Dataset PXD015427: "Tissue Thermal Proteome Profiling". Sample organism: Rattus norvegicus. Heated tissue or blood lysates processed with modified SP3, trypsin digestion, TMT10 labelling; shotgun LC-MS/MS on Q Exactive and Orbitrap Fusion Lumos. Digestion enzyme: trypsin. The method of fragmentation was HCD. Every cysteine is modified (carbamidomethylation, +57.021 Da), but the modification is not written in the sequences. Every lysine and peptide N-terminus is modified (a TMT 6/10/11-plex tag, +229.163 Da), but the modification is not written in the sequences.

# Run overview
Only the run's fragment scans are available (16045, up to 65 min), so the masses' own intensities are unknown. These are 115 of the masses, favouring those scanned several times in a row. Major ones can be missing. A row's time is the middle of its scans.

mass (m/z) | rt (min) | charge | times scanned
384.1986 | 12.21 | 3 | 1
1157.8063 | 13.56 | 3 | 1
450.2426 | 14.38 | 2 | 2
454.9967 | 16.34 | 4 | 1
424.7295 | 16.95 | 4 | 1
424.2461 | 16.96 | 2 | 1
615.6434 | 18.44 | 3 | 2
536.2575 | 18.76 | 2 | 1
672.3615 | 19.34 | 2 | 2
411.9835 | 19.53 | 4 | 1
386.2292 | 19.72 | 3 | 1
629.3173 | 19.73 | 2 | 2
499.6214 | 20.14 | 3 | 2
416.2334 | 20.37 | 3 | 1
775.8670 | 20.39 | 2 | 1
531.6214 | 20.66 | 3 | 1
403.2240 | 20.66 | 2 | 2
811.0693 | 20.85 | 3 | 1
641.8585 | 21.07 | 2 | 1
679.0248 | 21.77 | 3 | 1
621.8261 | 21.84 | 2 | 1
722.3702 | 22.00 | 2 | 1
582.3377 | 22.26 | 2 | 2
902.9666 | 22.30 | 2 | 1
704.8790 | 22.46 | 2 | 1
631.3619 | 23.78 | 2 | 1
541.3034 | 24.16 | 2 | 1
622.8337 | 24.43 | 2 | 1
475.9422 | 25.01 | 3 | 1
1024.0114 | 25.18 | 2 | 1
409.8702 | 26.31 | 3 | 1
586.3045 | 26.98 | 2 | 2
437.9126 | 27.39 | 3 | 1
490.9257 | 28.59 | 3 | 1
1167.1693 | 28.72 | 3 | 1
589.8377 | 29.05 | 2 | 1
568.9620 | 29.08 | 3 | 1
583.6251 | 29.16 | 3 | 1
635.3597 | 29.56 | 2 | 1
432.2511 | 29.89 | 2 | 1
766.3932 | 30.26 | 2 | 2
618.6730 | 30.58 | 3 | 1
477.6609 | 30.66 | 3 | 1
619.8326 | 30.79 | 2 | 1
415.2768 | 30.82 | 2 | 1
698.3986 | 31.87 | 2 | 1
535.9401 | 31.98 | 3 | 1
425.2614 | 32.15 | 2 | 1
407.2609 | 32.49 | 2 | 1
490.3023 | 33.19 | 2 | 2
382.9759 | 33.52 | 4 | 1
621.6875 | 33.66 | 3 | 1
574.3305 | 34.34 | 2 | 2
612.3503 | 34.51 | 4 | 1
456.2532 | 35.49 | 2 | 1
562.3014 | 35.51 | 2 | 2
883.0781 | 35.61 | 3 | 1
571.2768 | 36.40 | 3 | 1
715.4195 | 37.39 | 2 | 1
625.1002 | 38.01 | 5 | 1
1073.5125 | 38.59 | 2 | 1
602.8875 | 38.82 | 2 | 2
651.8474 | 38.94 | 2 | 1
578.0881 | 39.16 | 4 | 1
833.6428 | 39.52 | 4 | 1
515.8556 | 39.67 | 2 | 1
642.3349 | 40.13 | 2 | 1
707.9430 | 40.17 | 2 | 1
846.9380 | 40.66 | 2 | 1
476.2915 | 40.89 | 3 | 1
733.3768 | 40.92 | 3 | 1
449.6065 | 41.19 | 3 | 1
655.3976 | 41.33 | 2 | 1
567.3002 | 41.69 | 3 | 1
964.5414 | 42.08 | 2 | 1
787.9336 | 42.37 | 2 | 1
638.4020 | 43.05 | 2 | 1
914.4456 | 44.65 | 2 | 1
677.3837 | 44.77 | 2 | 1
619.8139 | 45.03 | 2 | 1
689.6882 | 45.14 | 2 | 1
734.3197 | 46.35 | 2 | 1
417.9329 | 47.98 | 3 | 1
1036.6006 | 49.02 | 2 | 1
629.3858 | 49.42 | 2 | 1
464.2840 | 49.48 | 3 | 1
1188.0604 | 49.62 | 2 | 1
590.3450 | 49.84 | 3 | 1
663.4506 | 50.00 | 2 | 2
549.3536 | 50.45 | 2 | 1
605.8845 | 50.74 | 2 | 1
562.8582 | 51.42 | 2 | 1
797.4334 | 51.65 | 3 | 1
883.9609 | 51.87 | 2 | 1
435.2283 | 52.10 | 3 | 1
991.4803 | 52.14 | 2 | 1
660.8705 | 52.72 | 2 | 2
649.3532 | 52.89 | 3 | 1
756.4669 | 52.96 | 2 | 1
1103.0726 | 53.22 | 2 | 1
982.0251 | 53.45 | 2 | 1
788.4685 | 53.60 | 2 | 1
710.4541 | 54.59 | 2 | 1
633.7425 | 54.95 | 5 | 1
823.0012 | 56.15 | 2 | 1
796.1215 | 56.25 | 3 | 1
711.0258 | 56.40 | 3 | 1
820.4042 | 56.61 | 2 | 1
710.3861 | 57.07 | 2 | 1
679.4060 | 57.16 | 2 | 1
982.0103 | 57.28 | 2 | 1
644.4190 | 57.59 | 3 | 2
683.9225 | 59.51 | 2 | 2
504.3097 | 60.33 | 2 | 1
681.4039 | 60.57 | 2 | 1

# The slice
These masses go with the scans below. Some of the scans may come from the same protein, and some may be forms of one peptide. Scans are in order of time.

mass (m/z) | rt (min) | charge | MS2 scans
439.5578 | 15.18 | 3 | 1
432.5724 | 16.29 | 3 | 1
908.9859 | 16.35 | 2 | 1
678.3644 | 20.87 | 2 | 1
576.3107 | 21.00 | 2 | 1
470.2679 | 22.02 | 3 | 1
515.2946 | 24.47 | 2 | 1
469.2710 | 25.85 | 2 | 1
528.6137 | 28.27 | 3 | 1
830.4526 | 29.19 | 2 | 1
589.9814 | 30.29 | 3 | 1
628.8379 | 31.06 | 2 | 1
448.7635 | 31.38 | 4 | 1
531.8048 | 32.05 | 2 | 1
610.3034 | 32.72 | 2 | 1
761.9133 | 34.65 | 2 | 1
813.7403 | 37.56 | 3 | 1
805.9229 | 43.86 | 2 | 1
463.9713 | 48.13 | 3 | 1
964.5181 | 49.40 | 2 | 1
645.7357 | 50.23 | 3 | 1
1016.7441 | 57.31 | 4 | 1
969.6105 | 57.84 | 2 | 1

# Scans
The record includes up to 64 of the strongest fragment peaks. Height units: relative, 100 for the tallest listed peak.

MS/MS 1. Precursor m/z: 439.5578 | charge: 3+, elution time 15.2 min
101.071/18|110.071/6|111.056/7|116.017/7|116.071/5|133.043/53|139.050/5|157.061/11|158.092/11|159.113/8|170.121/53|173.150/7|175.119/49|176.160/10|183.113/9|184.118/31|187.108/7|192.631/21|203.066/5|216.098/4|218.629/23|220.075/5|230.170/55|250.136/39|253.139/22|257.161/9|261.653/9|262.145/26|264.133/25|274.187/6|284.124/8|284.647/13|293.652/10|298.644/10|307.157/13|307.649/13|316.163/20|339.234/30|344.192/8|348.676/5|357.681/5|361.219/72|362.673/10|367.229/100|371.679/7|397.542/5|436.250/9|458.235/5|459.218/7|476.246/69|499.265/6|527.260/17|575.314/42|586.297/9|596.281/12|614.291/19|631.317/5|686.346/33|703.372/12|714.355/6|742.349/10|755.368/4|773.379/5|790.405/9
Top hit: HCSQVDSVR
Probability: 99%
Protein: Src substrate cortactin (Cttn, Q66HL2)
Marked peaks:
- y1, 175.119
- y2, 274.187
- y3, 361.219
- y4, 476.246
- y5, 575.314
- y6, 703.372
- y7, 790.405
- b1, 367.229
- b1^2, 184.118
- b2, 527.260
- b2^2, 264.133
- b3, 614.291
- b3^2, 307.649
- b4, 742.349
- b4^2, 371.679
- y1-NH3, 158.092
- y2-NH3, 257.161
- y3-NH3, 344.192
- y4-H2O, 458.235
- y4-NH3, 459.218
- y6-NH3, 686.346
- y7-NH3, 773.379
- b3-H2O, 596.281
- b3-H2O^2, 298.644
- b4-H2O^2, 362.673
- a1, 339.234
- a2, 499.265
- a3, 586.297
- a4, 714.355
- int. SV-CO, 159.113
- int. SV, 187.108
- int. DS, 203.066
- int. SQ, 216.098
- immonium Q, 101.071
- immonium H, 110.071
- immonium C(cam), 133.043
- whole tag, 230.170

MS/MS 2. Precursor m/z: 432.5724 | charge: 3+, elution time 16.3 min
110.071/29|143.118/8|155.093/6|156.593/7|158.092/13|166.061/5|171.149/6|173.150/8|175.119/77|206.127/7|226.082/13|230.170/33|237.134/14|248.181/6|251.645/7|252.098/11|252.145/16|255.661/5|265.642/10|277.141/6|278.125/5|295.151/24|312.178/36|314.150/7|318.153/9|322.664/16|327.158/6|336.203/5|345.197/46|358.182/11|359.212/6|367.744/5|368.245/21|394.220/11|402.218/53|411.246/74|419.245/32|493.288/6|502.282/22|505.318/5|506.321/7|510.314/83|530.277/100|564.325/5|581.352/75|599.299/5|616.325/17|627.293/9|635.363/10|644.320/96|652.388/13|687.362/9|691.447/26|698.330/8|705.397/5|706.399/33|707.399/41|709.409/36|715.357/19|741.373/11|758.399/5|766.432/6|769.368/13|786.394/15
Top hit: N[Deamidated]GQNAAVVHR
Probability: 99%
Protein: Torsin-1A-interacting protein 1 (Tor1aip1, Q5PQX1)
Marked peaks:
- y1, 175.119
- y2, 312.178
- y2^2, 156.593
- y3, 411.246
- y3^2, 206.127
- y4, 510.314
- y4^2, 255.661
- y5, 581.352
- y6, 652.388
- y7, 766.432
- b1, 345.197
- b2, 402.218
- b3, 530.277
- b4, 644.320
- b5, 715.357
- b6, 786.394
- y1-NH3, 158.092
- y2-NH3, 295.151
- y3-NH3, 394.220
- y4-NH3, 493.288
- y5-NH3, 564.325
- y6-NH3, 635.363
- b4-NH3, 627.293
- b5-NH3, 698.330
- b6-NH3, 769.368
- a3, 502.282
- a4, 616.325
- a5, 687.362
- a6, 758.399
- int. VH, 237.134
- int. VVH, 336.203
- immonium H, 110.071
- whole tag, 230.170

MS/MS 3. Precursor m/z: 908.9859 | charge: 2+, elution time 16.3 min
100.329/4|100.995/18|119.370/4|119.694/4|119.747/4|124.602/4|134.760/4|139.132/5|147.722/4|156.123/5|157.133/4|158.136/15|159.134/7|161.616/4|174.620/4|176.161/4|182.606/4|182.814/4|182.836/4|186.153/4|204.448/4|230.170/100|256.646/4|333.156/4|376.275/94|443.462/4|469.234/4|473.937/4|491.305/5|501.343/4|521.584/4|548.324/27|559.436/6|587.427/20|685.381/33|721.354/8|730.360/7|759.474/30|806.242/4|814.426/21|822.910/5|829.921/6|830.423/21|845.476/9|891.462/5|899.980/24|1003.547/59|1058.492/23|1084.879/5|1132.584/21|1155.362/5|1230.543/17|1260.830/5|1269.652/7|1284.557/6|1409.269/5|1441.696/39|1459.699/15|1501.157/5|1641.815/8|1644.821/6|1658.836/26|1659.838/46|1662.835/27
Top hit: KGDEDEHGDK
Probability: 99%
Protein: Probable ATP-dependent RNA helicase DDX23 (Ddx23, A6KC96)
Marked peaks:
- y1, 376.275
- y2, 491.305
- y3, 548.324
- y4, 685.381
- y5, 814.426
- y7, 1058.492
- y9, 1230.543
- b1, 587.427
- b3, 759.474
- b5, 1003.547
- b6, 1132.584
- b7, 1269.652
- b9, 1441.696
- b9^2, 721.354
- a1, 559.436
- precursor-H2O^2, 899.980
- whole tag, 230.170

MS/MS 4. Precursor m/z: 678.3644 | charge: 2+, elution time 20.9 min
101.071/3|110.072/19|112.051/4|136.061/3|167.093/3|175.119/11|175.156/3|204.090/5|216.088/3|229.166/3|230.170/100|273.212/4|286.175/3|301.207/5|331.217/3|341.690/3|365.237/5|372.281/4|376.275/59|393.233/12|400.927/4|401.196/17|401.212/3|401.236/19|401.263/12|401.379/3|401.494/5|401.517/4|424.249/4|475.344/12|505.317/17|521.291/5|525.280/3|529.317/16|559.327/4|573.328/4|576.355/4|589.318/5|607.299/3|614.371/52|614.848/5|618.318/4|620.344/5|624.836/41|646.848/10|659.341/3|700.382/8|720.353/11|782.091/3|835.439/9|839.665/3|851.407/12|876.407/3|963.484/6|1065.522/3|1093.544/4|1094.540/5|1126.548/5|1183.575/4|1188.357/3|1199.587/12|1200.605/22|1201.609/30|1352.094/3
Top hit: YQSQDEK
Probability: 95%
Protein: Torsin-1A-interacting protein 1 (Tor1aip1, Q5PQX1)
Marked peaks:
- y1, 376.275
- y2, 505.317
- y3, 620.344
- y5, 835.439
- y6, 963.484
- b1, 393.233
- b2, 521.291
- b5, 851.407
- a1, 365.237
- immonium Q, 101.071
- whole tag, 230.170

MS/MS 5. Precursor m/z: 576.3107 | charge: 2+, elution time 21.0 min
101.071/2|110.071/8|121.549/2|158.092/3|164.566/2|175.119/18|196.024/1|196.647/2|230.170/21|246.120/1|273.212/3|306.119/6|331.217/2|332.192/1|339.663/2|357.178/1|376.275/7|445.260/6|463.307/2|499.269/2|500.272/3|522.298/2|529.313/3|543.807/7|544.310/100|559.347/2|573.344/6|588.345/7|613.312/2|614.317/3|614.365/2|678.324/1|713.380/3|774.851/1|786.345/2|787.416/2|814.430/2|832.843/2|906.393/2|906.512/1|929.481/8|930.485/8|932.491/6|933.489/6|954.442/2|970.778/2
Top hit: unassigned

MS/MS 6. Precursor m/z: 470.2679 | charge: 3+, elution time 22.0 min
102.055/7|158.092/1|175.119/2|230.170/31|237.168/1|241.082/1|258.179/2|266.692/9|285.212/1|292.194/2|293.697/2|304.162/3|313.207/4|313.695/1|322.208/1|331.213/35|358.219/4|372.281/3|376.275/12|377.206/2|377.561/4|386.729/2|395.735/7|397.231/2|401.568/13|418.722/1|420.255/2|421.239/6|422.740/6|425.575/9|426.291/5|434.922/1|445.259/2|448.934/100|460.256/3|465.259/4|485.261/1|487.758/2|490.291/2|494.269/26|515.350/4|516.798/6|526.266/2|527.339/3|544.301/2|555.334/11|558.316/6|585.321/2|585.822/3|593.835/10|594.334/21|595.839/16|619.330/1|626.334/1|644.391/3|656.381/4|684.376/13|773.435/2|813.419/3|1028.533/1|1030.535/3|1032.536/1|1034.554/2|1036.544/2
Top hit: M[Oxidation]LEEERK
Probability: 99%
Protein: Probable ATP-dependent RNA helicase DDX23 (Ddx23, A6KC96)
Marked peaks:
- y1, 376.275
- y2^2, 266.692
- y3^2, 331.213
- y4^2, 395.735
- y5^2, 460.256
- y6^2, 516.798
- b1, 377.206
- b2, 490.291
- b3, 619.330
- y2-NH3, 515.350
- y2-NH3^2, 258.179
- y3-NH3, 644.391
- y3-H2O^2, 322.208
- y4-NH3, 773.435
- y4-H2O^2, 386.729
- b2-CH4SO, 426.291
- b3-CH4SO, 555.334
- b4-CH4SO, 684.376
- b5-CH4SO, 813.419
- precursor-CH4SO^3, 448.934
- immonium E, 102.055
- whole tag, 230.170

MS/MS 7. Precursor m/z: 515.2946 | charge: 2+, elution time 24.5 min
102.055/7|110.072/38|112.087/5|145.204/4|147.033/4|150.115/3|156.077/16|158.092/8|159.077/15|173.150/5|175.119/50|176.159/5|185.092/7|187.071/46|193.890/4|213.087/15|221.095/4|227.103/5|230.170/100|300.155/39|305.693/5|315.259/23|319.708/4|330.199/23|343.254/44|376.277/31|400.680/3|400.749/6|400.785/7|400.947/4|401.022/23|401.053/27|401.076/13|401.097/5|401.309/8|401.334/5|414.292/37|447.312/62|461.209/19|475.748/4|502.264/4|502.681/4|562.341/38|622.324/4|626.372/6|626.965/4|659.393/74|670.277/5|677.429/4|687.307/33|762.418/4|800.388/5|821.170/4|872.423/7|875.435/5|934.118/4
Top hit: no reliable match

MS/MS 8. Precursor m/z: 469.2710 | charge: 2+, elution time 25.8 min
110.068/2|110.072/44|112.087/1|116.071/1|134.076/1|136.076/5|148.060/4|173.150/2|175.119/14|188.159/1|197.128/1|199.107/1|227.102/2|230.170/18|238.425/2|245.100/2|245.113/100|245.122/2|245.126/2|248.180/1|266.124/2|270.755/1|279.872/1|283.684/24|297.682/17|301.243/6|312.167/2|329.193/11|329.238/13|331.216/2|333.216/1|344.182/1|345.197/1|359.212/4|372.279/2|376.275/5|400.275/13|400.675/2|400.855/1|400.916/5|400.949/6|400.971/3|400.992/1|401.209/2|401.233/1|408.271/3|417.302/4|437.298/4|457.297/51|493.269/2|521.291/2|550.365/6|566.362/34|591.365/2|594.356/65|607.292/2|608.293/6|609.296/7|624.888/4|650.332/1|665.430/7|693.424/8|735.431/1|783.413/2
Top hit: VAGHVPE
Probability: 98%
Protein: FYVE, RhoGEF and PH domain containing 5 (Fgd5, A0A8I5ZMC4)
Marked peaks:
- y1, 148.060
- y2, 245.113
- y3, 344.182
- y6, 609.296
- b1, 329.238
- b2, 400.275
- b3, 457.297
- b4, 594.356
- b4^2, 297.682
- b5, 693.424
- y2-H2O, 227.102
- a1, 301.243
- a2, 372.279
- a4, 566.362
- a5, 665.430
- int. VP, 197.128
- int. AGH, 266.124
- immonium H, 110.072
- whole tag, 230.170

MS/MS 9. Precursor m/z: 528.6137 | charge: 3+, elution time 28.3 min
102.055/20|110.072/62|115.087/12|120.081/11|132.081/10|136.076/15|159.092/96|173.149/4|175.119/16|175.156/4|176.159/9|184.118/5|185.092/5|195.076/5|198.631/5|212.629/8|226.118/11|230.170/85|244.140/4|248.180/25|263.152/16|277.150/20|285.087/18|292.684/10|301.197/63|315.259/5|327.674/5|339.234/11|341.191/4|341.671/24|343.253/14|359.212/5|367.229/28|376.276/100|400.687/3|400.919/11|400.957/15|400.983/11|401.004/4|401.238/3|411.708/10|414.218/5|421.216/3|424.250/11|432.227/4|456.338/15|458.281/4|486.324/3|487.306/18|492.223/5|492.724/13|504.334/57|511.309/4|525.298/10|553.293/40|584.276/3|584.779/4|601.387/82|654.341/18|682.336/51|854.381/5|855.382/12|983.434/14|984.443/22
Top hit: HGEEWDPQK
Probability: 99%
Protein: Sperm-associated antigen 7 (Spag7, A6HG90)
Marked peaks:
- y1, 376.276
- y2, 504.334
- y3, 601.387
- y3^2, 301.197
- b1, 367.229
- b1^2, 184.118
- b2, 424.250
- b2^2, 212.629
- b3, 553.293
- b3^2, 277.150
- b4, 682.336
- b4^2, 341.671
- b6, 983.434
- b6^2, 492.223
- y2-H2O, 486.324
- y2-NH3, 487.306
- y3-NH3^2, 292.684
- a1, 339.234
- a3, 525.298
- a4, 654.341
- int. PQ, 226.118
- immonium E, 102.055
- immonium H, 110.072
- immonium W, 159.092
- whole tag, 230.170

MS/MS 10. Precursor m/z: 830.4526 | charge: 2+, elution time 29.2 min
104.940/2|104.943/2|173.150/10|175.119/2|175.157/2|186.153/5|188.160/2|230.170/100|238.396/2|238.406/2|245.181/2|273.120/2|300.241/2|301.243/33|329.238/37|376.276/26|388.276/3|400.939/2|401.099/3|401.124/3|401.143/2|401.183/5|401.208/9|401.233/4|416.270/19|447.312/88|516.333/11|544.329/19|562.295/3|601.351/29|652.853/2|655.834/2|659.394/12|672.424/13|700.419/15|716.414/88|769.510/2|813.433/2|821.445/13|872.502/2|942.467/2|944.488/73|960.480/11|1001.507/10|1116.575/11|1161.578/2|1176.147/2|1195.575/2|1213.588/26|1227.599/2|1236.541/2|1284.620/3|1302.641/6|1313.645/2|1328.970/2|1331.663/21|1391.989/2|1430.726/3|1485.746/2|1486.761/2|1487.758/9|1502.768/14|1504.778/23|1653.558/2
Top hit: VSQGVEDGPDAK
Probability: 99%
Protein: SUMO-activating enzyme subunit 1 (Sae1, Q6AXQ0)
Marked peaks:
- y1, 376.276
- y2, 447.312
- y4, 659.394
- y5, 716.414
- y7, 960.480
- y9, 1116.575
- y11, 1331.663
- b1, 329.238
- b2, 416.270
- b3, 544.329
- b4, 601.351
- b5, 700.419
- b7, 944.488
- b8, 1001.507
- b10, 1213.588
- b11, 1284.620
- y6-H2O, 813.433
- y7-H2O, 942.467
- y10-NH3, 1227.599
- y11-H2O, 1313.645
- b10-H2O, 1195.575
- a1, 301.243
- a2, 388.276
- a3, 516.333
- a5, 672.424
- precursor-H2O^2, 821.445
- int. SQG, 273.120
- whole tag, 230.170

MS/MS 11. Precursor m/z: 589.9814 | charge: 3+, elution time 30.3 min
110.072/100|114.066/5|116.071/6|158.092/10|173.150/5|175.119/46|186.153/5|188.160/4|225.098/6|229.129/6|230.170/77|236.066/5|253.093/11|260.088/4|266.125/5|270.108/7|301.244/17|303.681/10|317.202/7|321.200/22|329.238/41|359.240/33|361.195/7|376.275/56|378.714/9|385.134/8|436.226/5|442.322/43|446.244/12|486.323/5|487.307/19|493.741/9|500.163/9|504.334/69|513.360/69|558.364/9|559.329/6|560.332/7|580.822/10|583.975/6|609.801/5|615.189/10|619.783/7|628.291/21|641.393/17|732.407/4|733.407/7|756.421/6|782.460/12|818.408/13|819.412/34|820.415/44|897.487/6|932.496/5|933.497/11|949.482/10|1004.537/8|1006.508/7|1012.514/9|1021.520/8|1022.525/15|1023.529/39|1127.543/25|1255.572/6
Top hit: VLAPGDDDDHQK
Probability: 99%
Protein: Zinc finger protein 384 (Znf384, Q9EQJ4)
Marked peaks:
- y1, 376.275
- y2, 504.334
- y3, 641.393
- y3^2, 321.200
- y4, 756.421
- y4^2, 378.714
- y5^2, 436.226
- y6^2, 493.741
- y9, 1255.572
- y9^2, 628.291
- b1, 329.238
- b2, 442.322
- b3, 513.360
- b6, 782.460
- b7, 897.487
- b8, 1012.514
- b9, 1127.543
- y2-H2O, 486.323
- y2-NH3, 487.307
- y9-NH3^2, 619.783
- a1, 301.244
- precursor-H2O^3, 583.975
- int. DH-CO, 225.098
- int. DH, 253.093
- int. HQ, 266.125
- int. PGD, 270.108
- int. PGDD, 385.134
- int. PGDDD, 500.163
- int. PGDDDD, 615.189
- immonium H, 110.072
- whole tag, 230.170

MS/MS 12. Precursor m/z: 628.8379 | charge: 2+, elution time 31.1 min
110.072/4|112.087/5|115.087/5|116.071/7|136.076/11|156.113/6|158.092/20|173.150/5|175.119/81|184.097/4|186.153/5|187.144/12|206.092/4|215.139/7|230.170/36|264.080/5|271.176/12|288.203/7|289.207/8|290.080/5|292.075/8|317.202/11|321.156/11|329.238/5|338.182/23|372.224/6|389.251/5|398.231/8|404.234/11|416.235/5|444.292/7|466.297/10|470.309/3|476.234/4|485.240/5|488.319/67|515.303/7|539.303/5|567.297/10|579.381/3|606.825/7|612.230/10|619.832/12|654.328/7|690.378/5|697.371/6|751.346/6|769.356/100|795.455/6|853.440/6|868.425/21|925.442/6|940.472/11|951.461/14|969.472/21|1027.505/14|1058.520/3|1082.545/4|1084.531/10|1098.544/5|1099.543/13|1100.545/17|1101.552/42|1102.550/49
Top hit: SSYSDVTIR
Probability: 99%
Protein: Torsin-1A-interacting protein 1 (Tor1aip1, Q5PQX1)
Marked peaks:
- y1, 175.119
- y2, 288.203
- y3, 389.251
- y4, 488.319
- y6, 690.378
- y7, 853.440
- y8, 940.472
- b1, 317.202
- b2, 404.234
- b3, 567.297
- b4, 654.328
- b5, 769.356
- b6, 868.425
- b7, 969.472
- y1-NH3, 158.092
- y2-NH3, 271.176
- y3-NH3, 372.224
- y4-H2O, 470.309
- b5-H2O, 751.346
- b7-H2O, 951.461
- a1, 289.207
- a3, 539.303
- precursor-H2O^2, 619.832
- int. TI-CO, 187.144
- int. TI, 215.139
- immonium R-NH3, 112.087
- immonium Y, 136.076
- whole tag, 230.170

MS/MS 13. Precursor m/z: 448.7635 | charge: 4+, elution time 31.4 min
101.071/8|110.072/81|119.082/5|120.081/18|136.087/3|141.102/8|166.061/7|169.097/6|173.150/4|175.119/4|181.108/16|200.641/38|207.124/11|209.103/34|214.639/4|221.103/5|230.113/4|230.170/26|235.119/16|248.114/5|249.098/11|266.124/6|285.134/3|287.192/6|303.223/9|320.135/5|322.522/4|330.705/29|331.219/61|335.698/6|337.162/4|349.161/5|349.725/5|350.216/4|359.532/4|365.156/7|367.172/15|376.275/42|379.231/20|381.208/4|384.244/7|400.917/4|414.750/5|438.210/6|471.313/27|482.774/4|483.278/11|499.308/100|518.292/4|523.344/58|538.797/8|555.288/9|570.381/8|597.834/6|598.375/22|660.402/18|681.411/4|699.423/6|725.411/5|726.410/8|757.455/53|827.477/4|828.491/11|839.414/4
Top hit: TPAVTQHAPHFK
Probability: 99%
Protein: Thioredoxin-dependent peroxide reductase, mitochondrial (Prdx3, Q9Z0V6)
Marked peaks:
- y1, 376.275
- y2, 523.344
- y3, 660.402
- y3^2, 330.705
- y4, 757.455
- y4^2, 379.231
- y5, 828.491
- y5^2, 414.750
- y6^2, 483.278
- y6^3, 322.522
- y8^2, 597.834
- b1, 331.219
- b3, 499.308
- b4, 598.375
- b5, 699.423
- b6, 827.477
- b7^2, 482.774
- b8^2, 518.292
- y7-NH3^2, 538.797
- b5-H2O, 681.411
- a1, 303.223
- a3, 471.313
- a4, 570.381
- int. PA-CO, 141.102
- int. PA, 169.097
- int. HA-CO, 181.108
- int. PH-CO, 207.124
- int. HA, 209.103
- int. TQ, 230.113
- int. PH, 235.119
- int. QH, 266.124
- int. HF, 285.134
- int. QHA, 337.162
- int. TQH-H2O, 349.161
- int. TQH, 367.172
- int. TQHA, 438.210
- immonium Q, 101.071
- immonium H, 110.072
- immonium F, 120.081
- whole tag, 230.170

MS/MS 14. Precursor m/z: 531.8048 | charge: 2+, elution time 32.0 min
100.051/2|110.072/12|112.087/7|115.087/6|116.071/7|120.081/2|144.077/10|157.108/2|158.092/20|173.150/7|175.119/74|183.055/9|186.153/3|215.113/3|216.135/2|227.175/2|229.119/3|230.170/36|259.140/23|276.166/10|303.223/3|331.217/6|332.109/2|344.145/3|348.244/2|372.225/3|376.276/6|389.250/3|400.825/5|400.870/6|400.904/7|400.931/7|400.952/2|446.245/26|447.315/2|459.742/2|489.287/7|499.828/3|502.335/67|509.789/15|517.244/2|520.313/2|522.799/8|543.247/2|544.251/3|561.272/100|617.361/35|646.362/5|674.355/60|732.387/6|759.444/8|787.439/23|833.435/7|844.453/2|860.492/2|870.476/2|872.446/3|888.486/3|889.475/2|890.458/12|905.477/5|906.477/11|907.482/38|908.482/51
Top hit: TDDLITR
Probability: 99%
Protein: CCR4-NOT transcription complex, subunit 1 (Cnot1, G3V7M0)
Marked peaks:
- y1, 175.119
- y2, 276.166
- y3, 389.250
- y4, 502.335
- y5, 617.361
- y6, 732.387
- b1, 331.217
- b2, 446.245
- b3, 561.272
- b4, 674.355
- b5, 787.439
- b6, 888.486
- y1-H2O, 157.108
- y1-NH3, 158.092
- y2-NH3, 259.140
- y3-NH3, 372.225
- b6-H2O, 870.476
- a1, 303.223
- a4, 646.362
- a5, 759.444
- a6, 860.492
- precursor-H2O^2, 522.799
- int. LI, 227.175
- int. DL, 229.119
- int. DDL, 344.145
- immonium R-NH3, 112.087
- whole tag, 230.170

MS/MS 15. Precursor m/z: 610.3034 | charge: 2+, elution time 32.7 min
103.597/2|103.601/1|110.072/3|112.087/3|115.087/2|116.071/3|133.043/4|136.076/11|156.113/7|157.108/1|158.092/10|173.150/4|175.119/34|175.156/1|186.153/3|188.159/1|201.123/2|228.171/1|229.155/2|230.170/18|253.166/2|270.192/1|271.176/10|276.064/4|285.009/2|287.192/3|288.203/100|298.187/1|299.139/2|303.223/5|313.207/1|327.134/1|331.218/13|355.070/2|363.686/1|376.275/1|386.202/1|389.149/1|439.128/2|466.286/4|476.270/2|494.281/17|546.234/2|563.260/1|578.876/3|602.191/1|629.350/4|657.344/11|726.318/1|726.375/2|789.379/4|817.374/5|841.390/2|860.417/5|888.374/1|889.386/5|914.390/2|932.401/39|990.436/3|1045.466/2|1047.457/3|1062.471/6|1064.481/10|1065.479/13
Top hit: TYYCDLR
Probability: 99%
Protein: Mitochondrial carrier 2 (Mtch2, A0A8I6AK45)
Marked peaks:
- y1, 175.119
- y2, 288.203
- y4, 563.260
- y5, 726.318
- y6, 889.386
- b1, 331.218
- b2, 494.281
- b3, 657.344
- b4, 817.374
- b5, 932.401
- y1-H2O, 157.108
- y1-NH3, 158.092
- y2-H2O, 270.192
- y2-NH3, 271.176
- y3-NH3, 386.202
- y4-NH3, 546.234
- b2-H2O, 476.270
- b5-H2O, 914.390
- a1, 303.223
- a2, 466.286
- a3, 629.350
- a4, 789.379
- int. CD, 276.064
- int. YY-CO, 299.139
- int. YY, 327.134
- int. CDL, 389.149
- int. YCD, 439.128
- int. YYCD, 602.191
- immonium R-NH3, 112.087
- immonium C(cam), 133.043
- immonium Y, 136.076
- whole tag, 230.170

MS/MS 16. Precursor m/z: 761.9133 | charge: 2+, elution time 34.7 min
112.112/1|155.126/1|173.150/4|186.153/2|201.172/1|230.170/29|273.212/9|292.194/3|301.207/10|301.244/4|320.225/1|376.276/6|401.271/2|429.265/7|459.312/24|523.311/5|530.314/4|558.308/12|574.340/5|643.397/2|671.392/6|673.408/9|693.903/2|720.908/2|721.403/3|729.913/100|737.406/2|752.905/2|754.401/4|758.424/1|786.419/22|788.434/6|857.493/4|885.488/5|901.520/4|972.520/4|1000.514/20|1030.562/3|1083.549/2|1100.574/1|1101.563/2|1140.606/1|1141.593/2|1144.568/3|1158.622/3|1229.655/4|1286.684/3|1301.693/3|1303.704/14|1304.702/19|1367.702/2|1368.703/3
Top hit: AQELDVDM[Oxidation]K
Probability: 99%
Protein: NADH dehydrogenase [ubiquinone] iron-sulfur protein 8, mitochondrial (Ndufs8, A0A8I6AL00)
Marked peaks:
- y1, 376.276
- y2, 523.311
- y4, 737.406
- b1, 301.207
- b2, 429.265
- b3, 558.308
- b4, 671.392
- b5, 786.419
- b6, 885.488
- b7, 1000.514
- y2-CH4SO, 459.312
- y3-CH4SO, 574.340
- y4-CH4SO, 673.408
- y5-CH4SO, 788.434
- y6-CH4SO, 901.520
- y7-CH4SO, 1030.562
- y8-CH4SO, 1158.622
- b8-CH4SO, 1083.549
- a1, 273.212
- a2, 401.271
- a3, 530.314
- a4, 643.397
- a5, 758.424
- a6, 857.493
- a7, 972.520
- precursor-CH4SO^2, 729.913
- precursor-H2O^2, 752.905
- whole tag, 230.170

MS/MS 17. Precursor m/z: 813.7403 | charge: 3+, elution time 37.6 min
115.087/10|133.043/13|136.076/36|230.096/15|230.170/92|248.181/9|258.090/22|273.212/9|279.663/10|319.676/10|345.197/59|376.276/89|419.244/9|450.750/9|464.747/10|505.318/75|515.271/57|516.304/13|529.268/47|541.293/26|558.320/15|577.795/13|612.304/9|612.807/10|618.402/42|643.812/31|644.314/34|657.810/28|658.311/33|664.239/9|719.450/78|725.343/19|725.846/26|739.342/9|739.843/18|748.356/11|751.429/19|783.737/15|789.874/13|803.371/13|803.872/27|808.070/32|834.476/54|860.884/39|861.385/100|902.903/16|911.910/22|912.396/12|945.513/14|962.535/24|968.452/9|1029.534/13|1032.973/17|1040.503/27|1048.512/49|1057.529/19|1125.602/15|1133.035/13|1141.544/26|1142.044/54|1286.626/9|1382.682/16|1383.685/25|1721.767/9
Top hit: DGRPLCEPCYQDTLEK
Probability: 99%
Protein: Filamin binding LIM protein 1 (Fblim1, A0ABK0LP70)
Marked peaks:
- y1, 376.276
- y2, 505.318
- y3, 618.402
- y4, 719.450
- y5, 834.476
- y6, 962.535
- y7, 1125.602
- y9, 1382.682
- b1, 345.197
- b3, 558.320
- b3^2, 279.663
- b6^2, 464.747
- b7, 1057.529
- b7^2, 529.268
- b8^2, 577.795
- b9^2, 657.810
- b10^2, 739.342
- b11^2, 803.371
- b12^2, 860.884
- y6-NH3, 945.513
- b3-NH3, 541.293
- b4-NH3^2, 319.676
- b5-NH3, 751.429
- b7-NH3, 1040.503
- b13-NH3^2, 902.903
- a7, 1029.534
- precursor-NH3^3, 808.070
- int. PC-CO, 230.096
- int. PC, 258.090
- int. PCYQD, 664.239
- immonium C(cam), 133.043
- immonium Y, 136.076
- whole tag, 230.170
- b9^2+i, 658.311
- y9+i, 1383.685

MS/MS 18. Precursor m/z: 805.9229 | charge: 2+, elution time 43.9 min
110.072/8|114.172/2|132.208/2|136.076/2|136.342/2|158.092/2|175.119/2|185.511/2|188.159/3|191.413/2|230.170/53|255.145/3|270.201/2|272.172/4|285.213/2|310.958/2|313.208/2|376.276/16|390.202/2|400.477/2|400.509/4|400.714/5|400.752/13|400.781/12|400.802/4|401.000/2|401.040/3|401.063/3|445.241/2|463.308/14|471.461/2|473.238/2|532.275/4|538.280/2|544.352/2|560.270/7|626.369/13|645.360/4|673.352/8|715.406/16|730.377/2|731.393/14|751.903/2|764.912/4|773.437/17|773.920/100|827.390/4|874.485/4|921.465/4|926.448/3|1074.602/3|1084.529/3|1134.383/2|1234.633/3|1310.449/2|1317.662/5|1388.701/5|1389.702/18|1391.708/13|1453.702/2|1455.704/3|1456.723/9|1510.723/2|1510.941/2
Top hit: M[Oxidation]CSLTFYSK
Probability: 99%
Protein: Zinc finger protein 384 (Znf384, Q9EQJ4)
Marked peaks:
- y1, 376.276
- y2, 463.308
- y3, 626.369
- y4, 773.437
- y5, 874.485
- y7, 1074.602
- y8, 1234.633
- b2-CH4SO, 473.238
- b3-CH4SO, 560.270
- b4-CH4SO, 673.352
- b6-CH4SO, 921.465
- b7-CH4SO, 1084.529
- precursor-CH4SO^2, 773.920
- immonium Y, 136.076
- whole tag, 230.170

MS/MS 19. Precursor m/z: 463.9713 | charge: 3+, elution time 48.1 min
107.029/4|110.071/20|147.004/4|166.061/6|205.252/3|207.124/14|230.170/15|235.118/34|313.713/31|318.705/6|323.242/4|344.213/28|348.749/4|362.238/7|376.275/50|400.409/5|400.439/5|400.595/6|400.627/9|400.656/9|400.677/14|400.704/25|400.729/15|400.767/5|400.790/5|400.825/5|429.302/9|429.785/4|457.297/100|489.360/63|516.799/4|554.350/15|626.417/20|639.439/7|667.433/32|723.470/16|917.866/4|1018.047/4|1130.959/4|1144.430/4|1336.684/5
Top hit: NIPIPHIK
Probability: 99%
Protein: Death-associated protein kinase 2 (Dapk2, A0ABK0L9B8)
Marked peaks:
- y1, 376.275
- y2, 489.360
- y3, 626.417
- y3^2, 313.713
- y4, 723.470
- y4^2, 362.238
- b1, 344.213
- b2, 457.297
- b3, 554.350
- b4, 667.433
- a2, 429.302
- a4, 639.439
- int. PH-CO, 207.124
- int. PH, 235.118
- immonium H, 110.071
- whole tag, 230.170

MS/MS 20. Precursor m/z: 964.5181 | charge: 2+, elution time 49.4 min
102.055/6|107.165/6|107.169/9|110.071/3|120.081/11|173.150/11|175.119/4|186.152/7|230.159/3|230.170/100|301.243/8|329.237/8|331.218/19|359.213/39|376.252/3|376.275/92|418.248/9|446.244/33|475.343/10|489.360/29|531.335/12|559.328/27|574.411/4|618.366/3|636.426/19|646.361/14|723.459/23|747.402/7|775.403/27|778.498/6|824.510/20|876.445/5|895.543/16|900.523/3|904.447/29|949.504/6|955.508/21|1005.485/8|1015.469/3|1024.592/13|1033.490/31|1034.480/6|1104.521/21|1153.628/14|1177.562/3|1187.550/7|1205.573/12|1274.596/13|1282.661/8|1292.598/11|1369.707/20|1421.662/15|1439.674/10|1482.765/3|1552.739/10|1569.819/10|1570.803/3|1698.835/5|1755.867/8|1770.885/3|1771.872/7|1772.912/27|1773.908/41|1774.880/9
Top hit: ESLSEEEATSFIK
Probability: 99%
Protein: Death-associated protein kinase 2 (Dapk2, A0ABK0L9B8)
Marked peaks:
- y1, 376.275
- y2, 489.360
- y3, 636.426
- y4, 723.459
- y5, 824.510
- y6, 895.543
- y7, 1024.592
- y8, 1153.628
- y9, 1282.661
- y10, 1369.707
- y12, 1569.819
- b1, 359.213
- b2, 446.244
- b3, 559.328
- b4, 646.361
- b5, 775.403
- b6, 904.447
- b7, 1033.490
- b8, 1104.521
- b9, 1205.573
- b10, 1292.598
- b11, 1439.674
- b7-H2O, 1015.469
- b10-H2O, 1274.596
- b11-H2O, 1421.662
- a1, 331.218
- a2, 418.248
- a3, 531.335
- a4, 618.366
- a6, 876.445
- precursor-H2O^2, 955.508
- immonium E, 102.055
- immonium F, 120.081
- whole tag, 230.170

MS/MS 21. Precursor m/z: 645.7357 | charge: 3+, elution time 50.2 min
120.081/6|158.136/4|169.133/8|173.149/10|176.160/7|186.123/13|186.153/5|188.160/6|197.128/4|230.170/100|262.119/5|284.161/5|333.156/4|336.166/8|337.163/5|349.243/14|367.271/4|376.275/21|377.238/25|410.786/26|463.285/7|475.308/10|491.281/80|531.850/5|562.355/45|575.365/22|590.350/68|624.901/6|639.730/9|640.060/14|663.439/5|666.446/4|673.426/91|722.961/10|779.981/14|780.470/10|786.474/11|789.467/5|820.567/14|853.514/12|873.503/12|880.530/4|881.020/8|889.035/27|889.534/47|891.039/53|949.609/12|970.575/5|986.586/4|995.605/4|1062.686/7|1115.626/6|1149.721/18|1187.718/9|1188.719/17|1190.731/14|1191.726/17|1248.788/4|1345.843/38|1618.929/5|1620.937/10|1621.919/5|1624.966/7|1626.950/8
Top hit: FNVPVSLESKK
Probability: 99%
Protein: SAP domain-containing ribonucleoprotein (Sarnp, Q498U4)
Marked peaks:
- y1, 376.275
- y2^2, 367.271
- y3, 820.567
- y3^2, 410.786
- y4, 949.609
- y4^2, 475.308
- y5, 1062.686
- y5^2, 531.850
- y6, 1149.721
- y6^2, 575.365
- y7, 1248.788
- y7^2, 624.901
- y8, 1345.843
- y8^2, 673.426
- y9^2, 722.961
- y10^2, 779.981
- b1, 377.238
- b2, 491.281
- b3, 590.350
- b5, 786.474
- b6, 873.503
- b7, 986.586
- b8, 1115.626
- b10^2, 780.470
- a1, 349.243
- a2, 463.285
- a3, 562.355
- precursor-H2O^3, 639.730
- precursor-NH3^3, 640.060
- int. VP-CO, 169.133
- int. VP, 197.128
- int. PVS, 284.161
- immonium F, 120.081
- whole tag, 230.170

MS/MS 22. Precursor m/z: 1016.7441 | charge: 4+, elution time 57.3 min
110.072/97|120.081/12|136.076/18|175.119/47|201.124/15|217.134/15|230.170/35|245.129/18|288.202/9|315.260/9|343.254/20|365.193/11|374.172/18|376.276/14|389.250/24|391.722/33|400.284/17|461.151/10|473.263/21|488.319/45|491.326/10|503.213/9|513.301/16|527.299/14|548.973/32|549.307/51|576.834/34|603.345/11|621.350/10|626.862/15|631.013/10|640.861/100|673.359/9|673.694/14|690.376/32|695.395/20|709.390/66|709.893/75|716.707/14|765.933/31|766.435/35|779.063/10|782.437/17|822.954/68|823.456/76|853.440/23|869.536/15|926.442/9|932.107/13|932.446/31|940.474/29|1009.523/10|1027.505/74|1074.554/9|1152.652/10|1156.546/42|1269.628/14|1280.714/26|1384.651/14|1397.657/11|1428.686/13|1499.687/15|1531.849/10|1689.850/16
Top hit: SPRPDASIVQHINPFEEGETEDDLESSYSDVTIR isolated at M+2
Probability: 95%
Protein: Torsin-1A-interacting protein 1 (Tor1aip1, Q5PQX1)
Marked peaks:
- y1, 175.119
- y2, 288.202
- y3, 389.250
- y4, 488.319
- y5, 603.345
- y6, 690.376
- y7, 853.440
- y8, 940.474
- y9, 1027.505
- y10, 1156.546
- y11, 1269.628
- y12, 1384.651
- y13, 1499.687
- b5, 782.437
- b5^2, 391.722
- b8^2, 527.299
- b9, 1152.652
- b9^2, 576.834
- b10, 1280.714
- b10^2, 640.861
- b11^2, 709.390
- b11^3, 473.263
- b12^2, 765.933
- b13^2, 822.954
- b13^3, 548.973
- b16^3, 673.359
- int. SI, 201.124
- int. PF-CO, 217.134
- int. PF, 245.129
- int. VQH, 365.193
- int. PFE, 374.172
- int. TEDD, 461.151
- int. PFEE, 503.213
- immonium H, 110.072
- immonium F, 120.081
- immonium Y, 136.076
- whole tag, 230.170
- b13^3+i, 549.307
- b16^3+i, 673.694
- b11^2+i, 709.893
- b12^2+i, 766.435
- b13^2+i, 823.456

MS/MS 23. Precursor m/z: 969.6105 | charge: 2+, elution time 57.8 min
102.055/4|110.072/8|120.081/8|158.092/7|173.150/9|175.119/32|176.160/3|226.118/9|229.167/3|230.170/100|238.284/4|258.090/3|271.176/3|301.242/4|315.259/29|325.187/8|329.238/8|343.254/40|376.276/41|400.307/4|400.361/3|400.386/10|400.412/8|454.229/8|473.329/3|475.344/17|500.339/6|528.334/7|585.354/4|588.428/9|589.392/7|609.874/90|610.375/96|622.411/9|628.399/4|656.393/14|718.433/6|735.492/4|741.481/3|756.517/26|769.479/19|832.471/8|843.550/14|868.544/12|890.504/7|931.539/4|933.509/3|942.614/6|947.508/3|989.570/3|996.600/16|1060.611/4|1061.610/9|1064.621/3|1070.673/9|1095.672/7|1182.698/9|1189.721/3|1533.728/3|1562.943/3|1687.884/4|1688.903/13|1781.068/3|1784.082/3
Top hit: LGQGALVQVSPALVK
Probability: 99%
Protein: Exosome complex component RRP4 (Exosc2, A6JU28)
Marked peaks:
- y1, 376.276
- y2, 475.344
- y3, 588.428
- y5, 756.517
- y6, 843.550
- y7, 942.614
- y8, 1070.673
- b1, 343.254
- b3, 528.334
- b4, 585.354
- b5, 656.393
- b6, 769.479
- b7, 868.544
- b8, 996.600
- b9, 1095.672
- b10, 1182.698
- b14, 1562.943
- a1, 315.259
- a3, 500.339
- a5, 628.399
- a6, 741.481
- whole tag, 230.170

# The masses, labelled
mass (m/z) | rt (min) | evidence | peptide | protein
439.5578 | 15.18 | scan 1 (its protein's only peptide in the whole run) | HCSQVDSVR | Cttn (rests on one peptide)
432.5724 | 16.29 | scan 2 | N[Deamidated]GQNAAVVHR | Tor1aip1
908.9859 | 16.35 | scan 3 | KGDEDEHGDK | Ddx23
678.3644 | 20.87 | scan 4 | YQSQDEK | Tor1aip1
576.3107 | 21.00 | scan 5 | unassigned | -
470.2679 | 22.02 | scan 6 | M[Oxidation]LEEERK | Ddx23
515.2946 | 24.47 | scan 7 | unassigned | -
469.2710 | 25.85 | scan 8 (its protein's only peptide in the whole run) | VAGHVPE | Fgd5 (rests on one peptide)
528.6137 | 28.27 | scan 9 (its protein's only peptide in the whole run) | HGEEWDPQK | Spag7 (rests on one peptide)
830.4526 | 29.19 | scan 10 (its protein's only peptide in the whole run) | VSQGVEDGPDAK | Sae1 (rests on one peptide)
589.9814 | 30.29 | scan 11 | VLAPGDDDDHQK | Znf384
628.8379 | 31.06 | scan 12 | SSYSDVTIR | Tor1aip1
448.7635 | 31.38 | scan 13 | TPAVTQHAPHFK | Prdx3
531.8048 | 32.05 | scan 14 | TDDLITR | Cnot1
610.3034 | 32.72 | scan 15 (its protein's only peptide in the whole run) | TYYCDLR | Mtch2 (rests on one peptide)
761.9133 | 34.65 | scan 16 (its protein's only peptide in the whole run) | AQELDVDM[Oxidation]K | Ndufs8 (rests on one peptide)
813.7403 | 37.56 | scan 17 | DGRPLCEPCYQDTLEK | Fblim1
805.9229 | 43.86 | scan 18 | M[Oxidation]CSLTFYSK | Znf384
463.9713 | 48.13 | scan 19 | NIPIPHIK | Dapk2
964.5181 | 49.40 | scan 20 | ESLSEEEATSFIK | Dapk2
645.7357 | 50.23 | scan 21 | FNVPVSLESKK | Sarnp
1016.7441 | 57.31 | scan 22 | SPRPDASIVQHINPFEEGETEDDLESSYSDVTIR isolated at M+2 | Tor1aip1
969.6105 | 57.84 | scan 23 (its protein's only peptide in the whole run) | LGQGALVQVSPALVK | Exosc2 (rests on one peptide)

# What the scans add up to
- Scans 2, 4, 12 and 22: 4 peptides of Torsin-1A-interacting protein 1 (Tor1aip1, Q5PQX1). These scans cover residues 203-236, 379-385 and 471-480 of its 583 residues.
- Scans 3 and 6: 2 peptides of Probable ATP-dependent RNA helicase DDX23 (Ddx23, A6KC96). These scans cover residues 125-134 and 186-192 of its 819 residues.
- Scans 11 and 18: 2 peptides of Zinc finger protein 384 (Znf384, Q9EQJ4). These scans cover residues 213-224 and 233-241 of its 579 residues.
- Scans 19 and 20: 2 peptides of Death-associated protein kinase 2 (Dapk2, A0ABK0L9B8). These scans cover residues 114-126 and 156-163 of its 350 residues.